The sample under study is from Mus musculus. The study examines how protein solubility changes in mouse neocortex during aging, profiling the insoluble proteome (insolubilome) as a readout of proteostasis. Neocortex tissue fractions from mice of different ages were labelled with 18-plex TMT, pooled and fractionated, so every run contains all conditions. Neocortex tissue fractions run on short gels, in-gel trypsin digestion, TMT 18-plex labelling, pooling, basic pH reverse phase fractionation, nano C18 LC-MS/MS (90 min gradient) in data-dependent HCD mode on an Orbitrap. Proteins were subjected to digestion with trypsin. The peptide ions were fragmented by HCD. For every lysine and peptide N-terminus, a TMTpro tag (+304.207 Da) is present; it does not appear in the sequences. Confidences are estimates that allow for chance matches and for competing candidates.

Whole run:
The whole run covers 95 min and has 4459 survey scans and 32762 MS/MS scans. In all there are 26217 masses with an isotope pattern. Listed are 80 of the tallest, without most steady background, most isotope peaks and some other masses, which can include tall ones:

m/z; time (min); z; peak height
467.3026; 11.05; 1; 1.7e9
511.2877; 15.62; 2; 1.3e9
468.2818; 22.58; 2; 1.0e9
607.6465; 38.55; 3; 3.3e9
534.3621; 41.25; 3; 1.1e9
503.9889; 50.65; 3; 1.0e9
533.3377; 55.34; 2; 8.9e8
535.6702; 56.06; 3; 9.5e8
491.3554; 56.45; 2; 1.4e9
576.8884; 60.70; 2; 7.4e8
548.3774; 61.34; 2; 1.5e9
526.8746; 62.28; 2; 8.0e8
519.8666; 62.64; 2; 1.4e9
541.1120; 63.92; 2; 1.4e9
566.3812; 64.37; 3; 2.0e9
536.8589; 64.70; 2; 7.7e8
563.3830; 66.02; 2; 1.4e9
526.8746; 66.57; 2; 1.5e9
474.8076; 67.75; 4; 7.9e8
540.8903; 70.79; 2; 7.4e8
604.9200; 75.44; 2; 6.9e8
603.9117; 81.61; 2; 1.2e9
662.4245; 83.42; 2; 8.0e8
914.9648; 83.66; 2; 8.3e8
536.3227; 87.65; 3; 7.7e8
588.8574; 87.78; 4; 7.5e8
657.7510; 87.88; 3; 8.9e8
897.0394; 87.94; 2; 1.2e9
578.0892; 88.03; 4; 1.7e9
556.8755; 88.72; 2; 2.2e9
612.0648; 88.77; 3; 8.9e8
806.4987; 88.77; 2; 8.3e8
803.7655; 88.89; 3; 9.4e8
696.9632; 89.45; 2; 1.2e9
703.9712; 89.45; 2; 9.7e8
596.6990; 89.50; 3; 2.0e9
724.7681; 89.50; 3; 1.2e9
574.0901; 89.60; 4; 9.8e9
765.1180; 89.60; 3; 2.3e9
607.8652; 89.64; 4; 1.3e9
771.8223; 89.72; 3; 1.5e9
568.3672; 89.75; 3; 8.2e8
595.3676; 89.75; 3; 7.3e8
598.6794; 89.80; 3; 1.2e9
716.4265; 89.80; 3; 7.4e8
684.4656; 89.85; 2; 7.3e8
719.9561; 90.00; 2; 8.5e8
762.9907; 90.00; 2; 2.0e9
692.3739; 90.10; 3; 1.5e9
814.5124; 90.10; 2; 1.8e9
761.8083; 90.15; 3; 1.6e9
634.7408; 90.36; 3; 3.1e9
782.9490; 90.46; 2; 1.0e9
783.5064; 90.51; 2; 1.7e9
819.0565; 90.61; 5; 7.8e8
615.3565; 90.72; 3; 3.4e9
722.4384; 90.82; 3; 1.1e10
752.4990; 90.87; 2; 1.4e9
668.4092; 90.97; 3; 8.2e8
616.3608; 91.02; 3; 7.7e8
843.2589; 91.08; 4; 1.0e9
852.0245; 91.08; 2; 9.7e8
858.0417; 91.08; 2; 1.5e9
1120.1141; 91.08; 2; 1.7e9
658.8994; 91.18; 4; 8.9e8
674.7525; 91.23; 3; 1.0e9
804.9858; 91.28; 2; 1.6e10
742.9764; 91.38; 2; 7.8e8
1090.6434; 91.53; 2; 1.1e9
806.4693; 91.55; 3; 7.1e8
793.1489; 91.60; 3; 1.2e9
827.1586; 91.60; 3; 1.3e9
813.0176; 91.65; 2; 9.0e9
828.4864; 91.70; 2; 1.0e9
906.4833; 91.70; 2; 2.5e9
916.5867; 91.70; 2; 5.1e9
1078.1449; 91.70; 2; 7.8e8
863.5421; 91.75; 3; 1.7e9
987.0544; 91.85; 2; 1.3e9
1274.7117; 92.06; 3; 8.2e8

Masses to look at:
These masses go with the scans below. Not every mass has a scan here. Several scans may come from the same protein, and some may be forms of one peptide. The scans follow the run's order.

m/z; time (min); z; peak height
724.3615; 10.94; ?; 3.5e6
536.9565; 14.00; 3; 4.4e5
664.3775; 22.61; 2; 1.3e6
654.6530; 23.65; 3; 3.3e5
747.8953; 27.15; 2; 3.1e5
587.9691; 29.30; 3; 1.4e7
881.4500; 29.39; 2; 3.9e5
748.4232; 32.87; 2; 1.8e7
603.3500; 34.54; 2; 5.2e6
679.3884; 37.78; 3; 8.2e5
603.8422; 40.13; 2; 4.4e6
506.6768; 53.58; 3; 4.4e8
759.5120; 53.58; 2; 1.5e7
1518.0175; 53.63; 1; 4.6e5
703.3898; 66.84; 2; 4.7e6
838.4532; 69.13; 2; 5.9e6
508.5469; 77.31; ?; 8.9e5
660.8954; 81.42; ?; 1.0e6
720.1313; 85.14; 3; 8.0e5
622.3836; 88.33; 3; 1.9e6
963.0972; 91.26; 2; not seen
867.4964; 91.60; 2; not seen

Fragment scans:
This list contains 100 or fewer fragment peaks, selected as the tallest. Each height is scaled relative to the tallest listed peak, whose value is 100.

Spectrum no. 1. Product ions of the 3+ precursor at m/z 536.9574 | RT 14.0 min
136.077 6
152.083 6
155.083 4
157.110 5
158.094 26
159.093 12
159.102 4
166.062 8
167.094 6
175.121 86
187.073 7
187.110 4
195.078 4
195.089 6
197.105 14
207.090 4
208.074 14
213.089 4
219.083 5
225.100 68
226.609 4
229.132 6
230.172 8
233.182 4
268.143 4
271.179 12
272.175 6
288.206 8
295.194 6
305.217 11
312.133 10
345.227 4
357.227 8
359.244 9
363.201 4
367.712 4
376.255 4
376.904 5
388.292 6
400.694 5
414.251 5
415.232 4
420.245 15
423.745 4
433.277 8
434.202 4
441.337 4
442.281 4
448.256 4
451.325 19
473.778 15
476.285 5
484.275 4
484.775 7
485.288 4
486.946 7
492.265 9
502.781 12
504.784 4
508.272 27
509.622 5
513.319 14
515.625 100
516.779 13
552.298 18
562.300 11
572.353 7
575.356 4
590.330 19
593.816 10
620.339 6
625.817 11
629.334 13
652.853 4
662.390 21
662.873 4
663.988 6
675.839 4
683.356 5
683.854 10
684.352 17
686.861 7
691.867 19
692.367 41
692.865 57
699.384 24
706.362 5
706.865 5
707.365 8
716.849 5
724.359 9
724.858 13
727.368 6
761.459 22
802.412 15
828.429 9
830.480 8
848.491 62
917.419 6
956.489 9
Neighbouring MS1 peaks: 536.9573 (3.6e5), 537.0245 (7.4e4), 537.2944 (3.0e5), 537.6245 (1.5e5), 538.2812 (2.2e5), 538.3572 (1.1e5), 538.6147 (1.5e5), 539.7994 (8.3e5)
Suggested sequence: QRQEGEAM(ox)ALR
Estimated confidence: 99%
Source protein: Rootletin (Crocc, Q8CJ40)
Fragment annotation:
y(1)	175.121
y(2)	288.206
y(3)	359.244
y(6)	706.362
b(1)	433.277
b(2) 2+	295.194
b(4) 2+	423.745
b(6) 2+	516.779
b(7) 2+	552.298
b(8) 2+	625.817
y(1)-H2O	157.110
y(1)-NH3	158.094
y(2)-NH3	271.179
y(4)-CH4SO	442.281
y(5)-CH4SO	513.319
y(7)-CH4SO	699.384
y(8)-CH4SO	828.429
y(9)-CH4SO	956.489
b(2)-NH3	572.353
b(4)-NH3 2+	415.232
prec-CH4SO 3+	515.625
tag ion	305.217

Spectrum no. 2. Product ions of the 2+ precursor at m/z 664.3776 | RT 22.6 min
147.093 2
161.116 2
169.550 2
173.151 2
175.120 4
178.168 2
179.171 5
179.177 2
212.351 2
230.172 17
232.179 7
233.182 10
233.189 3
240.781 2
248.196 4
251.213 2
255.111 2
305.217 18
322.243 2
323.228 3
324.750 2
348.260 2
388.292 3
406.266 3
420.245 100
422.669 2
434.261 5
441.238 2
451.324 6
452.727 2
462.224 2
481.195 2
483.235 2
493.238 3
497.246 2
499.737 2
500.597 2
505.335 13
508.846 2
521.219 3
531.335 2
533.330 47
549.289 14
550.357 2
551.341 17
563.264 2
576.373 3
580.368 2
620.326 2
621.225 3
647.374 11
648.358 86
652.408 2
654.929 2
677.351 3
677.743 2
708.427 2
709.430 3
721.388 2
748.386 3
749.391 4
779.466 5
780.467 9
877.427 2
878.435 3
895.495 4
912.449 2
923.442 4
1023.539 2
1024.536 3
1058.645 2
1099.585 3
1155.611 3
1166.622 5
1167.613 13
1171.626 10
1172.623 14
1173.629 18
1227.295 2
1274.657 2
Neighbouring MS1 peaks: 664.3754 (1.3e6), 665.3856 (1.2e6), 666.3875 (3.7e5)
Suggested sequence: EDAGAEK
Estimated confidence: 90%
Source protein: Protein unc-45 homolog A (Unc45a, Q99KD5)
Fragment annotation:
y(1)	451.324
y(2)	580.368
y(4)	708.427
y(5)	779.466
b(1)	434.261
b(2)	549.289
b(3)	620.326
b(4)	677.351
b(5)	748.386
b(6)	877.427
a(1)	406.266
tag ion	305.217

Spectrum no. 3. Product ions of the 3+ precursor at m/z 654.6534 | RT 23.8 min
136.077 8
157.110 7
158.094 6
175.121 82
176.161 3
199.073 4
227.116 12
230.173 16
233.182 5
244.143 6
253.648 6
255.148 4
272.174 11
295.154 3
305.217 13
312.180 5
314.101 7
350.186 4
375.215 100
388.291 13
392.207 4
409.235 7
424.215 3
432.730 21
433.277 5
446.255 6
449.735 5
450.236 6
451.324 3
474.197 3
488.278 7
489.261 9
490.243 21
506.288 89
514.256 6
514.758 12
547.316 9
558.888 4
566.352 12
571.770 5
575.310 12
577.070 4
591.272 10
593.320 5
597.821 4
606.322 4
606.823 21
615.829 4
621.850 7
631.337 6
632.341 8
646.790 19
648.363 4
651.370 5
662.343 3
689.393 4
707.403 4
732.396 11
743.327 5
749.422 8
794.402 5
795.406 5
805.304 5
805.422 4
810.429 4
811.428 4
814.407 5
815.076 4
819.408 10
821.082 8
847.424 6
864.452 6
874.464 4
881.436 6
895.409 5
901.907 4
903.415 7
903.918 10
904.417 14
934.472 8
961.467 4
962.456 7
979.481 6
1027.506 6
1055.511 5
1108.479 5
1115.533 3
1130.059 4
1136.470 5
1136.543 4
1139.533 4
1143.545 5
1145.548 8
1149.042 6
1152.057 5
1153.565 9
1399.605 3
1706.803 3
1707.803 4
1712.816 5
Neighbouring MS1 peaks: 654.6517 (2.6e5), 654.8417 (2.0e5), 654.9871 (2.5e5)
Suggested sequence: QNGTDDESYGYRPR
Estimated confidence: 99%
Source protein: a variant or close relative of Protein furry homolog (Fry, E9Q8I9)
Fragment annotation:
y(1)	175.121
y(2)	272.174
y(5)	648.363
y(6)	811.428
y(7) 2+	449.735
y(8)	1027.506
y(8) 2+	514.256
y(9) 2+	571.770
b(1)	433.277
b(2)	547.316
y(1)-H2O	157.110
y(1)-NH3	158.094
y(2)-NH3	255.148
y(5)-NH3	631.337
y(6)-NH3	794.402
y(7)-NH3	881.436
Y immonium	136.077
tag ion	305.217
y(6)-NH3 isotope	795.406

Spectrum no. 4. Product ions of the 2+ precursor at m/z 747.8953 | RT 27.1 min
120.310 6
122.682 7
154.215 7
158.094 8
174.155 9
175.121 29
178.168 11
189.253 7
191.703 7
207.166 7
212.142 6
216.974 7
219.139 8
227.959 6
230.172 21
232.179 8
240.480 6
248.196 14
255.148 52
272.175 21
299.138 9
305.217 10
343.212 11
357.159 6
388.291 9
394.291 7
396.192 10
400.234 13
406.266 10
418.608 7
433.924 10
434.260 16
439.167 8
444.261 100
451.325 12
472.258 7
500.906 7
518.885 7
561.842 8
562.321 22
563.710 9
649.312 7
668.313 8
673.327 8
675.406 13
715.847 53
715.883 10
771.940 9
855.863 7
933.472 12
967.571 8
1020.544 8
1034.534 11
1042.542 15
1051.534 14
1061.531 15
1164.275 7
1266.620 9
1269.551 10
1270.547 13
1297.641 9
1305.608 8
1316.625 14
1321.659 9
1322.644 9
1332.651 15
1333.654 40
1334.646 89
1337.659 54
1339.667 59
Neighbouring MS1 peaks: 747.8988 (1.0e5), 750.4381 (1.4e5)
Suggested sequence: EQLSSSDTAPR
Estimated confidence: 99%
Source protein: Basic helix-loop-helix ARNT-like protein 1 (Bmal1, Q9WTL8)
Fragment annotation:
y(1)	175.121
y(2)	272.175
y(3)	343.212
y(4)	444.261
y(9)	933.472
y(10)	1061.531
b(1)	434.260
b(2)	562.321
b(3)	675.406
b(7)	1051.534
y(1)-NH3	158.094
y(2)-NH3	255.148
a(1)	406.266
tag ion	305.217

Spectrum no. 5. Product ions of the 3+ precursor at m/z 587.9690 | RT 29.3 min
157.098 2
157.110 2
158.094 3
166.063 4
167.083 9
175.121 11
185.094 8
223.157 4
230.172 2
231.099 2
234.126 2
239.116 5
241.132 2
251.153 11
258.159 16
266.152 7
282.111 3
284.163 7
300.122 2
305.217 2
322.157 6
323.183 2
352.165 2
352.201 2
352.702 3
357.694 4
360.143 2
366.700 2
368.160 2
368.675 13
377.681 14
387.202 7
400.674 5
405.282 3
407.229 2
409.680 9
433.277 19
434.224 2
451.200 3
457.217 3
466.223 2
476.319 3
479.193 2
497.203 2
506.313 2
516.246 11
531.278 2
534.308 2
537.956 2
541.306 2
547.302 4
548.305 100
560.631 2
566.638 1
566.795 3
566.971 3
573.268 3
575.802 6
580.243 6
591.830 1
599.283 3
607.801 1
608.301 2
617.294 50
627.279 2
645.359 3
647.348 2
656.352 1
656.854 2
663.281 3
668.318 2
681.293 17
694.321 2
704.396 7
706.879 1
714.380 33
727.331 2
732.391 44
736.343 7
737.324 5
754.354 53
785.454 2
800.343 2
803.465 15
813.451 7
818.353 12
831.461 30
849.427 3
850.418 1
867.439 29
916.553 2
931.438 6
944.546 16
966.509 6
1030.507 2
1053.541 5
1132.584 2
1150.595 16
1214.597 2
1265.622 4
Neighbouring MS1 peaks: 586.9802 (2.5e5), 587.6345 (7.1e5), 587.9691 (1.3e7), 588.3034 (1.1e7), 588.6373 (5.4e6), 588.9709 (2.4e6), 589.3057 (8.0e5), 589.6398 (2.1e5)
Suggested sequence: QDPSVLHTEEM(ox)R
Estimated confidence: 99%
Source protein: Hsc70-interacting protein (St13, Q99L47)
Fragment annotation:
y(1)	175.121
y(2)	322.157
y(3)	451.200
y(4)	580.243
y(5)	681.293
y(6)	818.353
y(6) 2+	409.680
y(7)	931.438
y(7) 2+	466.223
y(8)	1030.507
y(10)	1214.597
y(10) 2+	607.801
b(1)	433.277
b(2)	548.305
b(3)	645.359
b(4)	732.391
b(5)	831.461
b(6)	944.546
b(7) 2+	541.306
b(8) 2+	591.830
b(9) 2+	656.352
y(1)-H2O	157.110
y(1)-NH3	158.094
y(2)-CH4SO	258.159
y(3)-CH4SO	387.202
y(4)-CH4SO	516.246
y(4)-NH3 2+	282.111
y(5)-CH4SO	617.294
y(5)-H2O	663.281
y(6)-CH4SO	754.354
y(6)-H2O	800.343
y(6)-CH4SO 2+	377.681
y(6)-H2O 2+	400.674
y(7)-CH4SO	867.439
y(7)-CH4SO 2+	434.224
y(7)-H2O 2+	457.217
y(8)-CH4SO	966.509
y(9)-CH4SO	1053.541
y(10)-CH4SO	1150.595
y(10)-CH4SO 2+	575.802
y(10)-NH3 2+	599.283
y(11)-CH4SO	1265.622
b(2)-NH3	531.278
b(4)-H2O	714.380
b(5)-H2O	813.451
b(9)-H2O 2+	647.348
a(1)	405.282
a(4)	704.396
a(5)	803.465
a(6)	916.553
prec-CH4SO 3+	566.638
int. PS-CO	157.098
int. PS-H2O	167.083
int. PS	185.094
int. LH-CO	223.157
int. TE	231.099
int. HT	239.116
int. LH	251.153
int. PSV-H2O	266.152
int. PSV	284.163
int. DPS	300.122
int. LHT	352.201
int. TEE	360.143
int. HTE	368.160
int. HTEE	497.203
int. PSVLH	534.308
tag ion	305.217
prec-CH4SO 3+ isotope	566.971
y(10) 2+ isotope	608.301
b(9) 2+ isotope	656.854

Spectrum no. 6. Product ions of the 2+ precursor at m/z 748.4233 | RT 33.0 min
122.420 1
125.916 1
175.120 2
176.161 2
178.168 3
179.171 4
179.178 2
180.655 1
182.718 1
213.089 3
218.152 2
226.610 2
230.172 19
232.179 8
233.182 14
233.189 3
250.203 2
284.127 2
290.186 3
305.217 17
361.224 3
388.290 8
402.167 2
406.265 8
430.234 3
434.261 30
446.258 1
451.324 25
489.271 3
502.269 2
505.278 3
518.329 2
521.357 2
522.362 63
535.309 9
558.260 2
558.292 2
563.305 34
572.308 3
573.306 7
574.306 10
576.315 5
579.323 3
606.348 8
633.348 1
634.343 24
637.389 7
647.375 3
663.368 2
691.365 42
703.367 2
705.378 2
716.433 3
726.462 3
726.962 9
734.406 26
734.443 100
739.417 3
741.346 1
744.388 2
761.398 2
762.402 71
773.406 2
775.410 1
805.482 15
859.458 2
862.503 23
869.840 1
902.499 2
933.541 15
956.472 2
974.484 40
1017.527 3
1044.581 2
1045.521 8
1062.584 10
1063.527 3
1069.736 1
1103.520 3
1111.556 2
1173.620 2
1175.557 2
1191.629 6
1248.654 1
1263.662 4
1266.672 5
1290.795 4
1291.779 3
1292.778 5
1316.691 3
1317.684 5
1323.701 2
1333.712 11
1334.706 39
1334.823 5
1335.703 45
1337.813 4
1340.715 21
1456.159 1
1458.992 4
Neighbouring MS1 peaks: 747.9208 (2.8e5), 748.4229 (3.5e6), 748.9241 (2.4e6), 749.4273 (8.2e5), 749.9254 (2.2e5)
Suggested sequence: EEAGAPDAK
Estimated confidence: 99%
Source protein: Arf-GAP with GTPase, ANK repeat and PH domain-containing protein 2 (Agap2, Q3UHD9)
Fragment annotation:
y(1)	451.324
y(2)	522.362
y(3)	637.389
y(4)	734.443
y(5)	805.482
y(6)	862.503
y(7)	933.541
y(8)	1062.584
b(1)	434.261
b(2)	563.305
b(3)	634.343
b(4)	691.365
b(5)	762.402
b(6)	859.458
b(7)	974.484
b(8)	1045.521
y(4)-H2O	716.433
y(8)-H2O	1044.581
b(5)-H2O	744.388
b(7)-H2O	956.472
a(1)	406.265
a(2)	535.309
a(3)	606.348
a(4)	663.368
a(5)	734.406
a(8)	1017.527
prec-H2O 2+	739.417
int. PD	213.089
int. APD	284.127
tag ion	305.217

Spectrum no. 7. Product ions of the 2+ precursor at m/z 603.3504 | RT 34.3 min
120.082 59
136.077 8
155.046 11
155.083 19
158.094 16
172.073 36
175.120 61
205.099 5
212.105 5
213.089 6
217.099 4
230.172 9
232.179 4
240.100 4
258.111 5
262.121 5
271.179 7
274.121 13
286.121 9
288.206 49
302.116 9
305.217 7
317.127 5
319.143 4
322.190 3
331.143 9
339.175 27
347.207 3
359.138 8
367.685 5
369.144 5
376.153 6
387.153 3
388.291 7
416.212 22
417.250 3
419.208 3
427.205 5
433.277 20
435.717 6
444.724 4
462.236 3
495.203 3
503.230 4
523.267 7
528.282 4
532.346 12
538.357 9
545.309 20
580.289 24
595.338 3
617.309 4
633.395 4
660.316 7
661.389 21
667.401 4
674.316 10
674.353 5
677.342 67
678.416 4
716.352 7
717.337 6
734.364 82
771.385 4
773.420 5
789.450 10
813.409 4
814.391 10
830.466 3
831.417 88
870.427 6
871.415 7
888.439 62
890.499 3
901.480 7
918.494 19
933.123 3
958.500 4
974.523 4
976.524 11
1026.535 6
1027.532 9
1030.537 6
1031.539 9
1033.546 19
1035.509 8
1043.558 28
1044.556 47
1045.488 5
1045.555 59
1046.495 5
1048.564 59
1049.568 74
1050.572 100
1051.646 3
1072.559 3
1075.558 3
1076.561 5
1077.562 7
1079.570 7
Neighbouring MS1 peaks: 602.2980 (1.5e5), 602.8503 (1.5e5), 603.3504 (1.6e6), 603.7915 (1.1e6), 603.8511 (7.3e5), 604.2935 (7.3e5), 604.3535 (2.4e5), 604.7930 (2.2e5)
Suggested sequence: QVEQELR
Estimated confidence: 99%
Source protein: Macoilin (Maco1, Q7TQE6)
Fragment annotation:
y(1)	175.120
y(2)	288.206
y(3)	417.250
y(4)	545.309
y(5)	674.353
y(6)	773.420
b(1)	433.277
b(2)	532.346
b(3)	661.389
b(4)	789.450
b(5)	918.494
y(1)-NH3	158.094
y(2)-NH3	271.179
y(4)-NH3	528.282
a(3)	633.395
a(5)	890.499
tag ion	305.217

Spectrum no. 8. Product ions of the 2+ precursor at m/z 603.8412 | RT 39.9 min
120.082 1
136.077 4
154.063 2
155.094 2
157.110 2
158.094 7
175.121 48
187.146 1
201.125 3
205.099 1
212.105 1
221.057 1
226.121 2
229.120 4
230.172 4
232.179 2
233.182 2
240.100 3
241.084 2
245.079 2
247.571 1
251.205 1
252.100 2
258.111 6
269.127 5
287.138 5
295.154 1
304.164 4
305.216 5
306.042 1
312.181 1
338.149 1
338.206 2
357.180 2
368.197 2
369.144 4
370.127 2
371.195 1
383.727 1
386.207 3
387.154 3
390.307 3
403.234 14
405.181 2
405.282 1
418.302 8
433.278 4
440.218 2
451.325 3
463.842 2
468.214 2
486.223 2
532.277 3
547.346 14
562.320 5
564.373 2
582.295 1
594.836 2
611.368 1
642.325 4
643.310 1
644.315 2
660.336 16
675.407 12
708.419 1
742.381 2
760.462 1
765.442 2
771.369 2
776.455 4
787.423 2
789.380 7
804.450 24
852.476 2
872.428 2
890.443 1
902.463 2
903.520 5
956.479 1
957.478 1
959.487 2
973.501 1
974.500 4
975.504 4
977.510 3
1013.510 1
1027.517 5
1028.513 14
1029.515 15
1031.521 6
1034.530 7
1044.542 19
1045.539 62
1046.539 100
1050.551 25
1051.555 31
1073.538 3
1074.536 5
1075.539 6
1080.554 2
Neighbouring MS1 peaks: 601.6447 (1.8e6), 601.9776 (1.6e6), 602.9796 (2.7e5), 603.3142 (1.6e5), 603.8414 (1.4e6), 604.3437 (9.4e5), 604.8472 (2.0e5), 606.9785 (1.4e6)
Suggested sequence: LEQEVER
Estimated confidence: 99%
Source protein: Rootletin (Crocc, Q8CJ40) (or a close relative)
Fragment annotation:
y(1)	175.121
y(2)	304.164
y(3)	403.234
y(4)	532.277
y(5)	660.336
y(6)	789.380
b(1)	418.302
b(2)	547.346
b(3)	675.407
b(4)	804.450
b(5)	903.520
y(1)-H2O	157.110
y(1)-NH3	158.094
y(2)-NH3	287.138
y(3)-NH3	386.207
y(5)-H2O	642.325
y(5)-NH3	643.310
y(6)-H2O	771.369
b(4)-NH3	787.423
a(1)	390.307
a(4)	776.455
prec-H2O 2+	594.836
int. QEV	357.180
int. EQE-H2O	369.144
int. EQE	387.154
int. EQEV	486.223
tag ion	305.216

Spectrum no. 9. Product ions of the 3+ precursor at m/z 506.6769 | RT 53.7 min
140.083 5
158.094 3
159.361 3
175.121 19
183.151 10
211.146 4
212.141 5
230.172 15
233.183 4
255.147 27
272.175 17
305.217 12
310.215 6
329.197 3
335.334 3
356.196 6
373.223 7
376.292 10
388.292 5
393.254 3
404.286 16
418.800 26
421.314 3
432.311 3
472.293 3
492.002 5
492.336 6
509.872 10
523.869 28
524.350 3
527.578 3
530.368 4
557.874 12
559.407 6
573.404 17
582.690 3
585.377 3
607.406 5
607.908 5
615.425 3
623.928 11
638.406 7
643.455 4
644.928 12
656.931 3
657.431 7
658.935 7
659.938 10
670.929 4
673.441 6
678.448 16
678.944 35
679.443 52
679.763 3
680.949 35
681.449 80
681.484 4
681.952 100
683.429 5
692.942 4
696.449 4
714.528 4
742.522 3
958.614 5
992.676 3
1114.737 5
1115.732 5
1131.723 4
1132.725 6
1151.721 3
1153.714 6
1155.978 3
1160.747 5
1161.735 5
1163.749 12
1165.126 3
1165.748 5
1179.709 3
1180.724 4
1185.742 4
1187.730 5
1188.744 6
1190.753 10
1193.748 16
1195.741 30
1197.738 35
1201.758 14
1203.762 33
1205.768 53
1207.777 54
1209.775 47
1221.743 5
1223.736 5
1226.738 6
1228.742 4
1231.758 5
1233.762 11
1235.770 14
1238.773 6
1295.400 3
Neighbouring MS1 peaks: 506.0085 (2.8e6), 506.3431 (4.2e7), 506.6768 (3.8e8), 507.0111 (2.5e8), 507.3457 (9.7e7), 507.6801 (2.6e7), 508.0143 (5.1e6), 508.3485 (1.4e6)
Suggested sequence: VKPIVTPR
Estimated confidence: 99%
Source protein: Guanine deaminase (Gda, Q9R111)
Fragment annotation:
y(1)	175.121
y(2)	272.175
y(3)	373.223
y(4)	472.293
y(5)	585.377
y(7)	1114.737
y(7) 2+	557.874
b(1)	404.286
b(2) 2+	418.800
b(4) 2+	523.869
b(5) 2+	573.404
b(6) 2+	623.928
y(1)-NH3	158.094
y(2)-NH3	255.147
y(3)-NH3	356.196
a(1)	376.292
tag ion	305.217
y(7) isotope	1115.732

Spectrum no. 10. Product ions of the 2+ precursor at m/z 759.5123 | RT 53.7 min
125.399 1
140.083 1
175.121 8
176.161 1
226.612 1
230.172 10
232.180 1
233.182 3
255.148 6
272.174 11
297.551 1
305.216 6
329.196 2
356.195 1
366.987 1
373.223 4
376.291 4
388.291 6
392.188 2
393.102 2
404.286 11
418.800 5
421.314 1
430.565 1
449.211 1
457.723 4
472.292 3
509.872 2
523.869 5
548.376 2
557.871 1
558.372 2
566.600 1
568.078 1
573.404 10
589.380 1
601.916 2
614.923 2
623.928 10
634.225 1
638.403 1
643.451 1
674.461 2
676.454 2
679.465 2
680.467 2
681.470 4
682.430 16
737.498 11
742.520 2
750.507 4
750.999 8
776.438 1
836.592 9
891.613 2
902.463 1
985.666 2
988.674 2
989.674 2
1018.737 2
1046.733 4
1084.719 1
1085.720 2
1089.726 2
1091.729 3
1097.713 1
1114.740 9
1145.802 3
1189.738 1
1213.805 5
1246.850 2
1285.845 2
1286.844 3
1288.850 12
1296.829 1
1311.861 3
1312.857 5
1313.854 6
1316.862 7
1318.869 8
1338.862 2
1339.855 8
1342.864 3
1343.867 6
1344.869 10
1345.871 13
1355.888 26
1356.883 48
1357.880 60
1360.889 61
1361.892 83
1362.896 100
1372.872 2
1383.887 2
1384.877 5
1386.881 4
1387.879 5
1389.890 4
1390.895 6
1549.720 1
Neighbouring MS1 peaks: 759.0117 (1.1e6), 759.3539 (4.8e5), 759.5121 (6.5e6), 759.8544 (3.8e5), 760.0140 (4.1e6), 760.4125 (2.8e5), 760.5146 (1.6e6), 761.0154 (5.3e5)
Same neutral mass as scan 9, in a different charge state and at about the same time. Shared peaks include that scan's b(5) 2+, b(6) 2+, y(1), y(2), y(3), y(4), y(7) and y(7) 2+.
Suggested sequence: VKPIVTPR
Estimated confidence: 99%
Source protein: Guanine deaminase (Gda, Q9R111)
Fragment annotation:
y(1)	175.121
y(2)	272.174
y(3)	373.223
y(4)	472.292
y(6)	682.430
y(7)	1114.740
y(7) 2+	557.871
b(1)	404.286
b(2)	836.592
b(4)	1046.733
b(4) 2+	523.869
b(5)	1145.802
b(5) 2+	573.404
b(6)	1246.850
b(6) 2+	623.928
y(2)-NH3	255.148
y(3)-NH3	356.195
y(7)-NH3	1097.713
b(6)-H2O 2+	614.923
a(1)	376.291
a(4)	1018.737
prec-H2O 2+	750.507
prec-NH3 2+	750.999
tag ion	305.216
y(7) 2+ isotope	558.372

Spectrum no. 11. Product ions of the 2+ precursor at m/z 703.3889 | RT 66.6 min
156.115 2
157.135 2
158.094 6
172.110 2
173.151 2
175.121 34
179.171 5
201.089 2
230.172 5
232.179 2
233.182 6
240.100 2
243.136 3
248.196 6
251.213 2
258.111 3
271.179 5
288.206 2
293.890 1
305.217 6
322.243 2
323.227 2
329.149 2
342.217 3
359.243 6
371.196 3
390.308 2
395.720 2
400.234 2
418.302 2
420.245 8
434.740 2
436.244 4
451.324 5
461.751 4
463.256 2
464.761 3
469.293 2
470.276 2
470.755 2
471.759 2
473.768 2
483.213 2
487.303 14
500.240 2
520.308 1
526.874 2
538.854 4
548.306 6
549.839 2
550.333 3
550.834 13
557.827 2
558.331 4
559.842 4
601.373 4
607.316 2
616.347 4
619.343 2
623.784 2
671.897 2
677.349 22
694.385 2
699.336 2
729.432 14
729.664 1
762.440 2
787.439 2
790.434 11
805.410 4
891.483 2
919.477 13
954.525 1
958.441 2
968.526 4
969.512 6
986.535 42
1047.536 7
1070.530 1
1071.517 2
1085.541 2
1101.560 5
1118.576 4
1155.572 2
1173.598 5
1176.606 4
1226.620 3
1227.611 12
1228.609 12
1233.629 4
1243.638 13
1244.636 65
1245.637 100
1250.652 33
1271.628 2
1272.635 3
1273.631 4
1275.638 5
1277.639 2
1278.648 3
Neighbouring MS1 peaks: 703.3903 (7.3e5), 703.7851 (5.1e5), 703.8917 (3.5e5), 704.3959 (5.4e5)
Suggested sequence: DQELEQALR
Estimated confidence: 99%
Source protein: Rootletin (Crocc, Q8CJ40)
Fragment annotation:
y(1)	175.121
y(2)	288.206
y(3)	359.243
y(4)	487.303
y(5)	616.347
y(6)	729.432
y(8)	986.535
b(1)	420.245
b(2)	548.306
b(3)	677.349
b(4)	790.434
b(5)	919.477
b(6)	1047.536
b(7)	1118.576
y(1)-NH3	158.094
y(2)-NH3	271.179
y(3)-NH3	342.217
y(4)-H2O	469.293
y(4)-NH3	470.276
y(8)-H2O	968.526
y(8)-NH3	969.512
a(2)	520.308
a(4)	762.440
a(5)	891.483
prec-H2O 2+	694.385
int. EQA	329.149
int. QEL	371.196
int. QELE	500.240
tag ion	305.217

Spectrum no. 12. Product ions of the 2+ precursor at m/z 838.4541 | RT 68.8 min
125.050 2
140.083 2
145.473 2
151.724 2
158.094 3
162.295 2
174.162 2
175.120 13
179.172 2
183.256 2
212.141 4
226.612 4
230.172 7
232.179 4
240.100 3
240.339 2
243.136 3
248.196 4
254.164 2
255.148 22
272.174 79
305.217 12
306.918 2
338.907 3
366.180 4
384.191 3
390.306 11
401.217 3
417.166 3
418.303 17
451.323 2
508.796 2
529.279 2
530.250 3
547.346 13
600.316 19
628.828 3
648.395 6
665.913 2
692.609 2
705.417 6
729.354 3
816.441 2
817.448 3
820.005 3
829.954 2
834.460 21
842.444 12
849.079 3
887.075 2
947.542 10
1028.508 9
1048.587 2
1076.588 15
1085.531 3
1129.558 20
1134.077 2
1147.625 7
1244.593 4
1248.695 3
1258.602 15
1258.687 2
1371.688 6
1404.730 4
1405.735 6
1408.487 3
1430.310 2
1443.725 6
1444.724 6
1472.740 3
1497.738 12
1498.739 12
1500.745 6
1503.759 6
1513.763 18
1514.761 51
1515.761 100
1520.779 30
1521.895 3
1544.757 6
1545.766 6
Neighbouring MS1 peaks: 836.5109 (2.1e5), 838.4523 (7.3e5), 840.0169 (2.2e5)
Suggested sequence: LETGELEAQEPR
Estimated confidence: 99%
Source protein: Rootletin (Crocc, Q8CJ40)
Fragment annotation:
y(1)	175.120
y(2)	272.174
y(3)	401.217
y(4)	529.279
y(5)	600.316
y(6)	729.354
y(7)	842.444
y(9)	1028.508
y(10)	1129.558
y(11)	1258.602
b(1)	418.303
b(2)	547.346
b(3)	648.395
b(4)	705.417
b(5)	834.460
b(6)	947.542
b(7)	1076.588
b(8)	1147.625
b(10)	1404.730
y(1)-NH3	158.094
y(2)-H2O	254.164
y(2)-NH3	255.148
y(3)-NH3	384.191
a(1)	390.306
a(7)	1048.587
int. EL	243.136
int. ETGE	417.166
tag ion	305.217
b(10) isotope	1405.735

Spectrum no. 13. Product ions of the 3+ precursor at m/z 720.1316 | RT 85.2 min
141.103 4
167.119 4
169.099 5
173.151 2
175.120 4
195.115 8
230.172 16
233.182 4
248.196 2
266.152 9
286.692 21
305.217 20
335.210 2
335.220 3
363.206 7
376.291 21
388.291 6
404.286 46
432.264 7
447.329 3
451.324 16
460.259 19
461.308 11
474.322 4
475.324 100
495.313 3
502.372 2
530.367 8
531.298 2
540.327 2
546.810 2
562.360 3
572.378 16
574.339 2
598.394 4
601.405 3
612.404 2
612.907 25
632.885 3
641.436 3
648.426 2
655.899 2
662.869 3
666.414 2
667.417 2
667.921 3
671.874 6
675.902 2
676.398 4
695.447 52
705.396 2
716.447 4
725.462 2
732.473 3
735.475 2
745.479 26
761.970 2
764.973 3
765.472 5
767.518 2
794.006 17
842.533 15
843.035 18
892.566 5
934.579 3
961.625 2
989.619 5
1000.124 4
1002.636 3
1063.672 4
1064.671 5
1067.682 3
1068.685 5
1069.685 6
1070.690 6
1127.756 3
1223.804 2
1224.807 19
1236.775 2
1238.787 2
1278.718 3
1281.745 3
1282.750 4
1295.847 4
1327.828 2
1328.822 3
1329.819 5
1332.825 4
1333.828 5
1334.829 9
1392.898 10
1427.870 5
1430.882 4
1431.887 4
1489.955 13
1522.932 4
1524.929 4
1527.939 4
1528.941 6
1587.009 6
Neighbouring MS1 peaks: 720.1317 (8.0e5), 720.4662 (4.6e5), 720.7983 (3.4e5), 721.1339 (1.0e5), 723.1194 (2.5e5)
Suggested sequence: VAPPPPAPKPFK
Estimated confidence: 99%
Source protein: Arf-GAP with GTPase, ANK repeat and PH domain-containing protein 2 (Agap2, Q3UHD9)
Fragment annotation:
y(1)	451.324
y(2)	598.394
y(3)	695.447
y(4)	1127.756
y(5)	1224.807
y(5) 2+	612.907
y(6)	1295.847
y(6) 2+	648.426
y(7)	1392.898
y(8)	1489.955
y(8) 2+	745.479
y(9)	1587.009
y(9) 2+	794.006
y(10) 2+	842.533
b(1)	404.286
b(2)	475.324
b(3)	572.378
b(7)	934.579
b(9) 2+	732.473
a(1)	376.291
a(2)	447.329
int. AP-CO	141.103
int. PP-CO	167.119
int. AP	169.099
int. PP	195.115
int. APP	266.152
int. APPP	363.206
int. PPPPA	460.259
int. PK-CO	502.372
int. PK	530.367
int. APK	601.405
int. PPPAPK	892.566
tag ion	305.217
y(10) 2+ isotope	843.035

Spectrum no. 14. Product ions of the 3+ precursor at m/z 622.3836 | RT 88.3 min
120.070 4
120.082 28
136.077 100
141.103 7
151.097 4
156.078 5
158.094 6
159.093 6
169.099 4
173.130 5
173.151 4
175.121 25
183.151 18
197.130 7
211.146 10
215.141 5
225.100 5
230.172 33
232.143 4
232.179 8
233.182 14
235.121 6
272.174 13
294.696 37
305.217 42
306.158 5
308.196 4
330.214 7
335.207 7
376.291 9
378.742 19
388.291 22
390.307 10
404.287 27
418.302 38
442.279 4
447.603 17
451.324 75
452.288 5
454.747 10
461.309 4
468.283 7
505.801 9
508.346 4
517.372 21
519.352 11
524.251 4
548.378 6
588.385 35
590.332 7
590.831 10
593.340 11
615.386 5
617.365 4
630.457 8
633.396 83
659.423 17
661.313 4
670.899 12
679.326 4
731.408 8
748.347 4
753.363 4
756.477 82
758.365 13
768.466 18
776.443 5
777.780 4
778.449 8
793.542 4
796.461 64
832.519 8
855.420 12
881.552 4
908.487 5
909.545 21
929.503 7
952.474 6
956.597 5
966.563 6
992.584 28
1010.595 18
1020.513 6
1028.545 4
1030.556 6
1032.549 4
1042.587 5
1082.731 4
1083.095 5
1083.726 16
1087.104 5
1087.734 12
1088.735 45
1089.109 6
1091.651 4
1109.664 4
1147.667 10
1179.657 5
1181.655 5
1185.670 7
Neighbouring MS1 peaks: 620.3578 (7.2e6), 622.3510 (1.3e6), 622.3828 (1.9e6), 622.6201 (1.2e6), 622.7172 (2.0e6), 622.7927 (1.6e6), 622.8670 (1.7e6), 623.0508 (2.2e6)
Suggested sequence: ITNYLTVPAHK
Estimated confidence: 99%
Source protein: Sodium/hydrogen exchanger 1 (Slc9a1, Q61165)
Fragment annotation:
y(1)	451.324
y(2)	588.385
y(2) 2+	294.696
y(3)	659.423
y(3) 2+	330.214
y(4)	756.477
y(4) 2+	378.742
y(6)	956.597
b(1)	418.302
b(2)	519.352
b(3)	633.396
b(4)	796.461
b(5)	909.545
b(6)	1010.595
b(7)	1109.664
b(3)-H2O	615.386
b(4)-H2O	778.449
b(6)-H2O	992.584
b(7)-H2O	1091.651
a(1)	390.307
a(4)	768.466
a(5)	881.552
int. PA-CO	141.103
int. PA	169.099
int. VP	197.130
int. LT	215.141
int. PAH	306.158
Y immonium	136.077
tag ion	305.217

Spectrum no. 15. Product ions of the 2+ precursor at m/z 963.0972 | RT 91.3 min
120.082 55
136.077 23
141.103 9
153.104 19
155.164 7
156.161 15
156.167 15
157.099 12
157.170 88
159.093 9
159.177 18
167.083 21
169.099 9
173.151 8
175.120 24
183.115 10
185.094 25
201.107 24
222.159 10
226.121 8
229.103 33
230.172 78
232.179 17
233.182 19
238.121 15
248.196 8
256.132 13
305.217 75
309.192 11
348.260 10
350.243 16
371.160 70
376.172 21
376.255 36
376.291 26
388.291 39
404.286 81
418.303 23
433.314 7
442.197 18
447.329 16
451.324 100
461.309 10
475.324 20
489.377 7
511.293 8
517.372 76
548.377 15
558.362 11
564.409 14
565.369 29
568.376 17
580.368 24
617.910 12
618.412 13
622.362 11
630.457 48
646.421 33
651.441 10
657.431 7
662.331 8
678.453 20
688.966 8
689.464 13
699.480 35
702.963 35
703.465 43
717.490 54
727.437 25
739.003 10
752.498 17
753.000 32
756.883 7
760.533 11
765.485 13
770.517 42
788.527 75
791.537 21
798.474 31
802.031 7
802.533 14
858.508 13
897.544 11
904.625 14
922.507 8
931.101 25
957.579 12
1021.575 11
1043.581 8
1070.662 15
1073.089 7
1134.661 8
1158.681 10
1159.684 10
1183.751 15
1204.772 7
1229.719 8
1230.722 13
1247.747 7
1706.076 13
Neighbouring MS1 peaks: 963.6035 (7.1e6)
Suggested sequence: AVM(ox)VSNVLLINK
Estimated confidence: 99%
Source protein: Guanine deaminase (Gda, Q9R111)
Fragment annotation:
y(1)	451.324
y(2)	565.369
y(3)	678.453
y(4)	791.537
y(5)	904.625
y(8)	1204.772
b(1)	376.255
b(2)	475.324
b(3)	622.362
b(6)	922.507
b(7)	1021.575
b(8)	1134.661
b(9)	1247.747
y(1)-H2O	433.314
b(3)-CH4SO	558.362
b(4)-CH4SO	657.431
b(6)-CH4SO	858.508
b(7)-CH4SO	957.579
b(8)-CH4SO	1070.662
b(9)-CH4SO	1183.751
b(9)-NH3	1230.722
a(1)	348.260
a(2)	447.329
prec-CH4SO 2+	931.101
tag ion	305.217

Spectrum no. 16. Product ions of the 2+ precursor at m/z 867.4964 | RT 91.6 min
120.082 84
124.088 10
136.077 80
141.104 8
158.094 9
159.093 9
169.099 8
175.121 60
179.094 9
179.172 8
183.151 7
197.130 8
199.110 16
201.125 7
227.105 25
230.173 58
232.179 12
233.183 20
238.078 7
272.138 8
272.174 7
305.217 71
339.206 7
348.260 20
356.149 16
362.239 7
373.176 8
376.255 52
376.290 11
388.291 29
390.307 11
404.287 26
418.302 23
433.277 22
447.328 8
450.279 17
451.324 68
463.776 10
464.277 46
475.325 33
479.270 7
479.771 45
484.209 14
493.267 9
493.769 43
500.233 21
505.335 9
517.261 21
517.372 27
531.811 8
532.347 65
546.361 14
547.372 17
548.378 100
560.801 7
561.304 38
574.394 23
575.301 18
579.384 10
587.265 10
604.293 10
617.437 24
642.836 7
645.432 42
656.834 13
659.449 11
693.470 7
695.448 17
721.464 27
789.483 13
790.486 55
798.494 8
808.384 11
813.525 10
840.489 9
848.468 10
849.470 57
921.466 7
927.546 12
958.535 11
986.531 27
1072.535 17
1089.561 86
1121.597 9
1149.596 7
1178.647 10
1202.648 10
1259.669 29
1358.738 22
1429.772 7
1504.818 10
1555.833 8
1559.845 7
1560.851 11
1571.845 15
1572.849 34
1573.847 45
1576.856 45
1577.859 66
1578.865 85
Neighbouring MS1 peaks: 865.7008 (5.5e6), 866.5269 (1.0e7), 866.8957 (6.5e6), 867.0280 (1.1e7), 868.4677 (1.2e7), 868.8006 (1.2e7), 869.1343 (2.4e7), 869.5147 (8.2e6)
Suggested sequence: AVGIPALGFSPMNR
Estimated confidence: 99%
Source protein: Aminoacylase-1 (Acy1, Q99JW2)
Fragment annotation:
y(1)	175.121
y(4)	517.261
y(5)	604.293
y(7)	808.384
y(8)	921.466
y(10)	1089.561
y(11)	1202.648
y(12)	1259.669
y(13)	1358.738
b(1)	376.255
b(2)	475.325
b(3)	532.347
b(4)	645.432
b(6)	813.525
y(1)-NH3	158.094
y(2)-NH3	272.138
y(4)-NH3	500.233
y(5)-NH3	587.265
y(10)-NH3	1072.535
a(1)	348.260
a(2)	447.328
a(4)	617.437
int. GIPA	339.206
F immonium	120.082
tag ion	305.217

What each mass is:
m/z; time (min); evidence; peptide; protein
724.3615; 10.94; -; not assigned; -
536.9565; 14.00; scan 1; QRQEGEAM(ox)ALR; Crocc
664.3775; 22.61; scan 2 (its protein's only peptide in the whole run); EDAGAEK; Unc45a (rests on one peptide)
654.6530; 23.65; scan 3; QNGTDDESYGYRPR; a variant or close relative of Fry
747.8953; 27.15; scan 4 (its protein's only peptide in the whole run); EQLSSSDTAPR; Bmal1 (rests on one peptide)
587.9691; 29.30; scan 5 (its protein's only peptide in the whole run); QDPSVLHTEEM(ox)R; St13 (rests on one peptide)
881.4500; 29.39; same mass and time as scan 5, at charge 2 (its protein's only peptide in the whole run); QDPSVLHTEEM(ox)R; St13 (rests on one peptide)
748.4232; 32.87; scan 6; EEAGAPDAK; Agap2
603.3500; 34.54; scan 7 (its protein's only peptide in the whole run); QVEQELR; Maco1 (rests on one peptide)
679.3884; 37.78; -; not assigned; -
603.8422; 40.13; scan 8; LEQEVER; Crocc (or a close relative)
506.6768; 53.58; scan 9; VKPIVTPR; Gda
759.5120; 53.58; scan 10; VKPIVTPR; Gda
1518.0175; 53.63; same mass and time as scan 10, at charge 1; VKPIVTPR; Gda
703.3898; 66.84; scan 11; DQELEQALR; Crocc
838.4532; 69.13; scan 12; LETGELEAQEPR; Crocc
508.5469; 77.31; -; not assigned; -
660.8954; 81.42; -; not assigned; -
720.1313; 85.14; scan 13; VAPPPPAPKPFK; Agap2
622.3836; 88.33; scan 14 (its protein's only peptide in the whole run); ITNYLTVPAHK; Slc9a1 (rests on one peptide)
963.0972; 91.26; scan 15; AVM(ox)VSNVLLINK; Gda
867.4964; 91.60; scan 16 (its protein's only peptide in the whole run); AVGIPALGFSPMNR; Acy1 (rests on one peptide)

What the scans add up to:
- Scans 1, 8, 11 and 12: 4 peptides of Rootletin (Crocc, Q8CJ40). These scans cover residues 126-137, 796-802, 848-856 and 1814-1824 of its 2009 residues. 1 of the peptides could also come from a close relative.
- Scans 6 and 13: 2 peptides of Arf-GAP with GTPase, ANK repeat and PH domain-containing protein 2 (Agap2, Q3UHD9). These scans cover residues 180-191 and 453-461 of its 1186 residues.
- Scans 9, 10 and 15: 2 peptides of Guanine deaminase (Gda, Q9R111). These scans cover residues 206-213 and 346-357 of its 454 residues.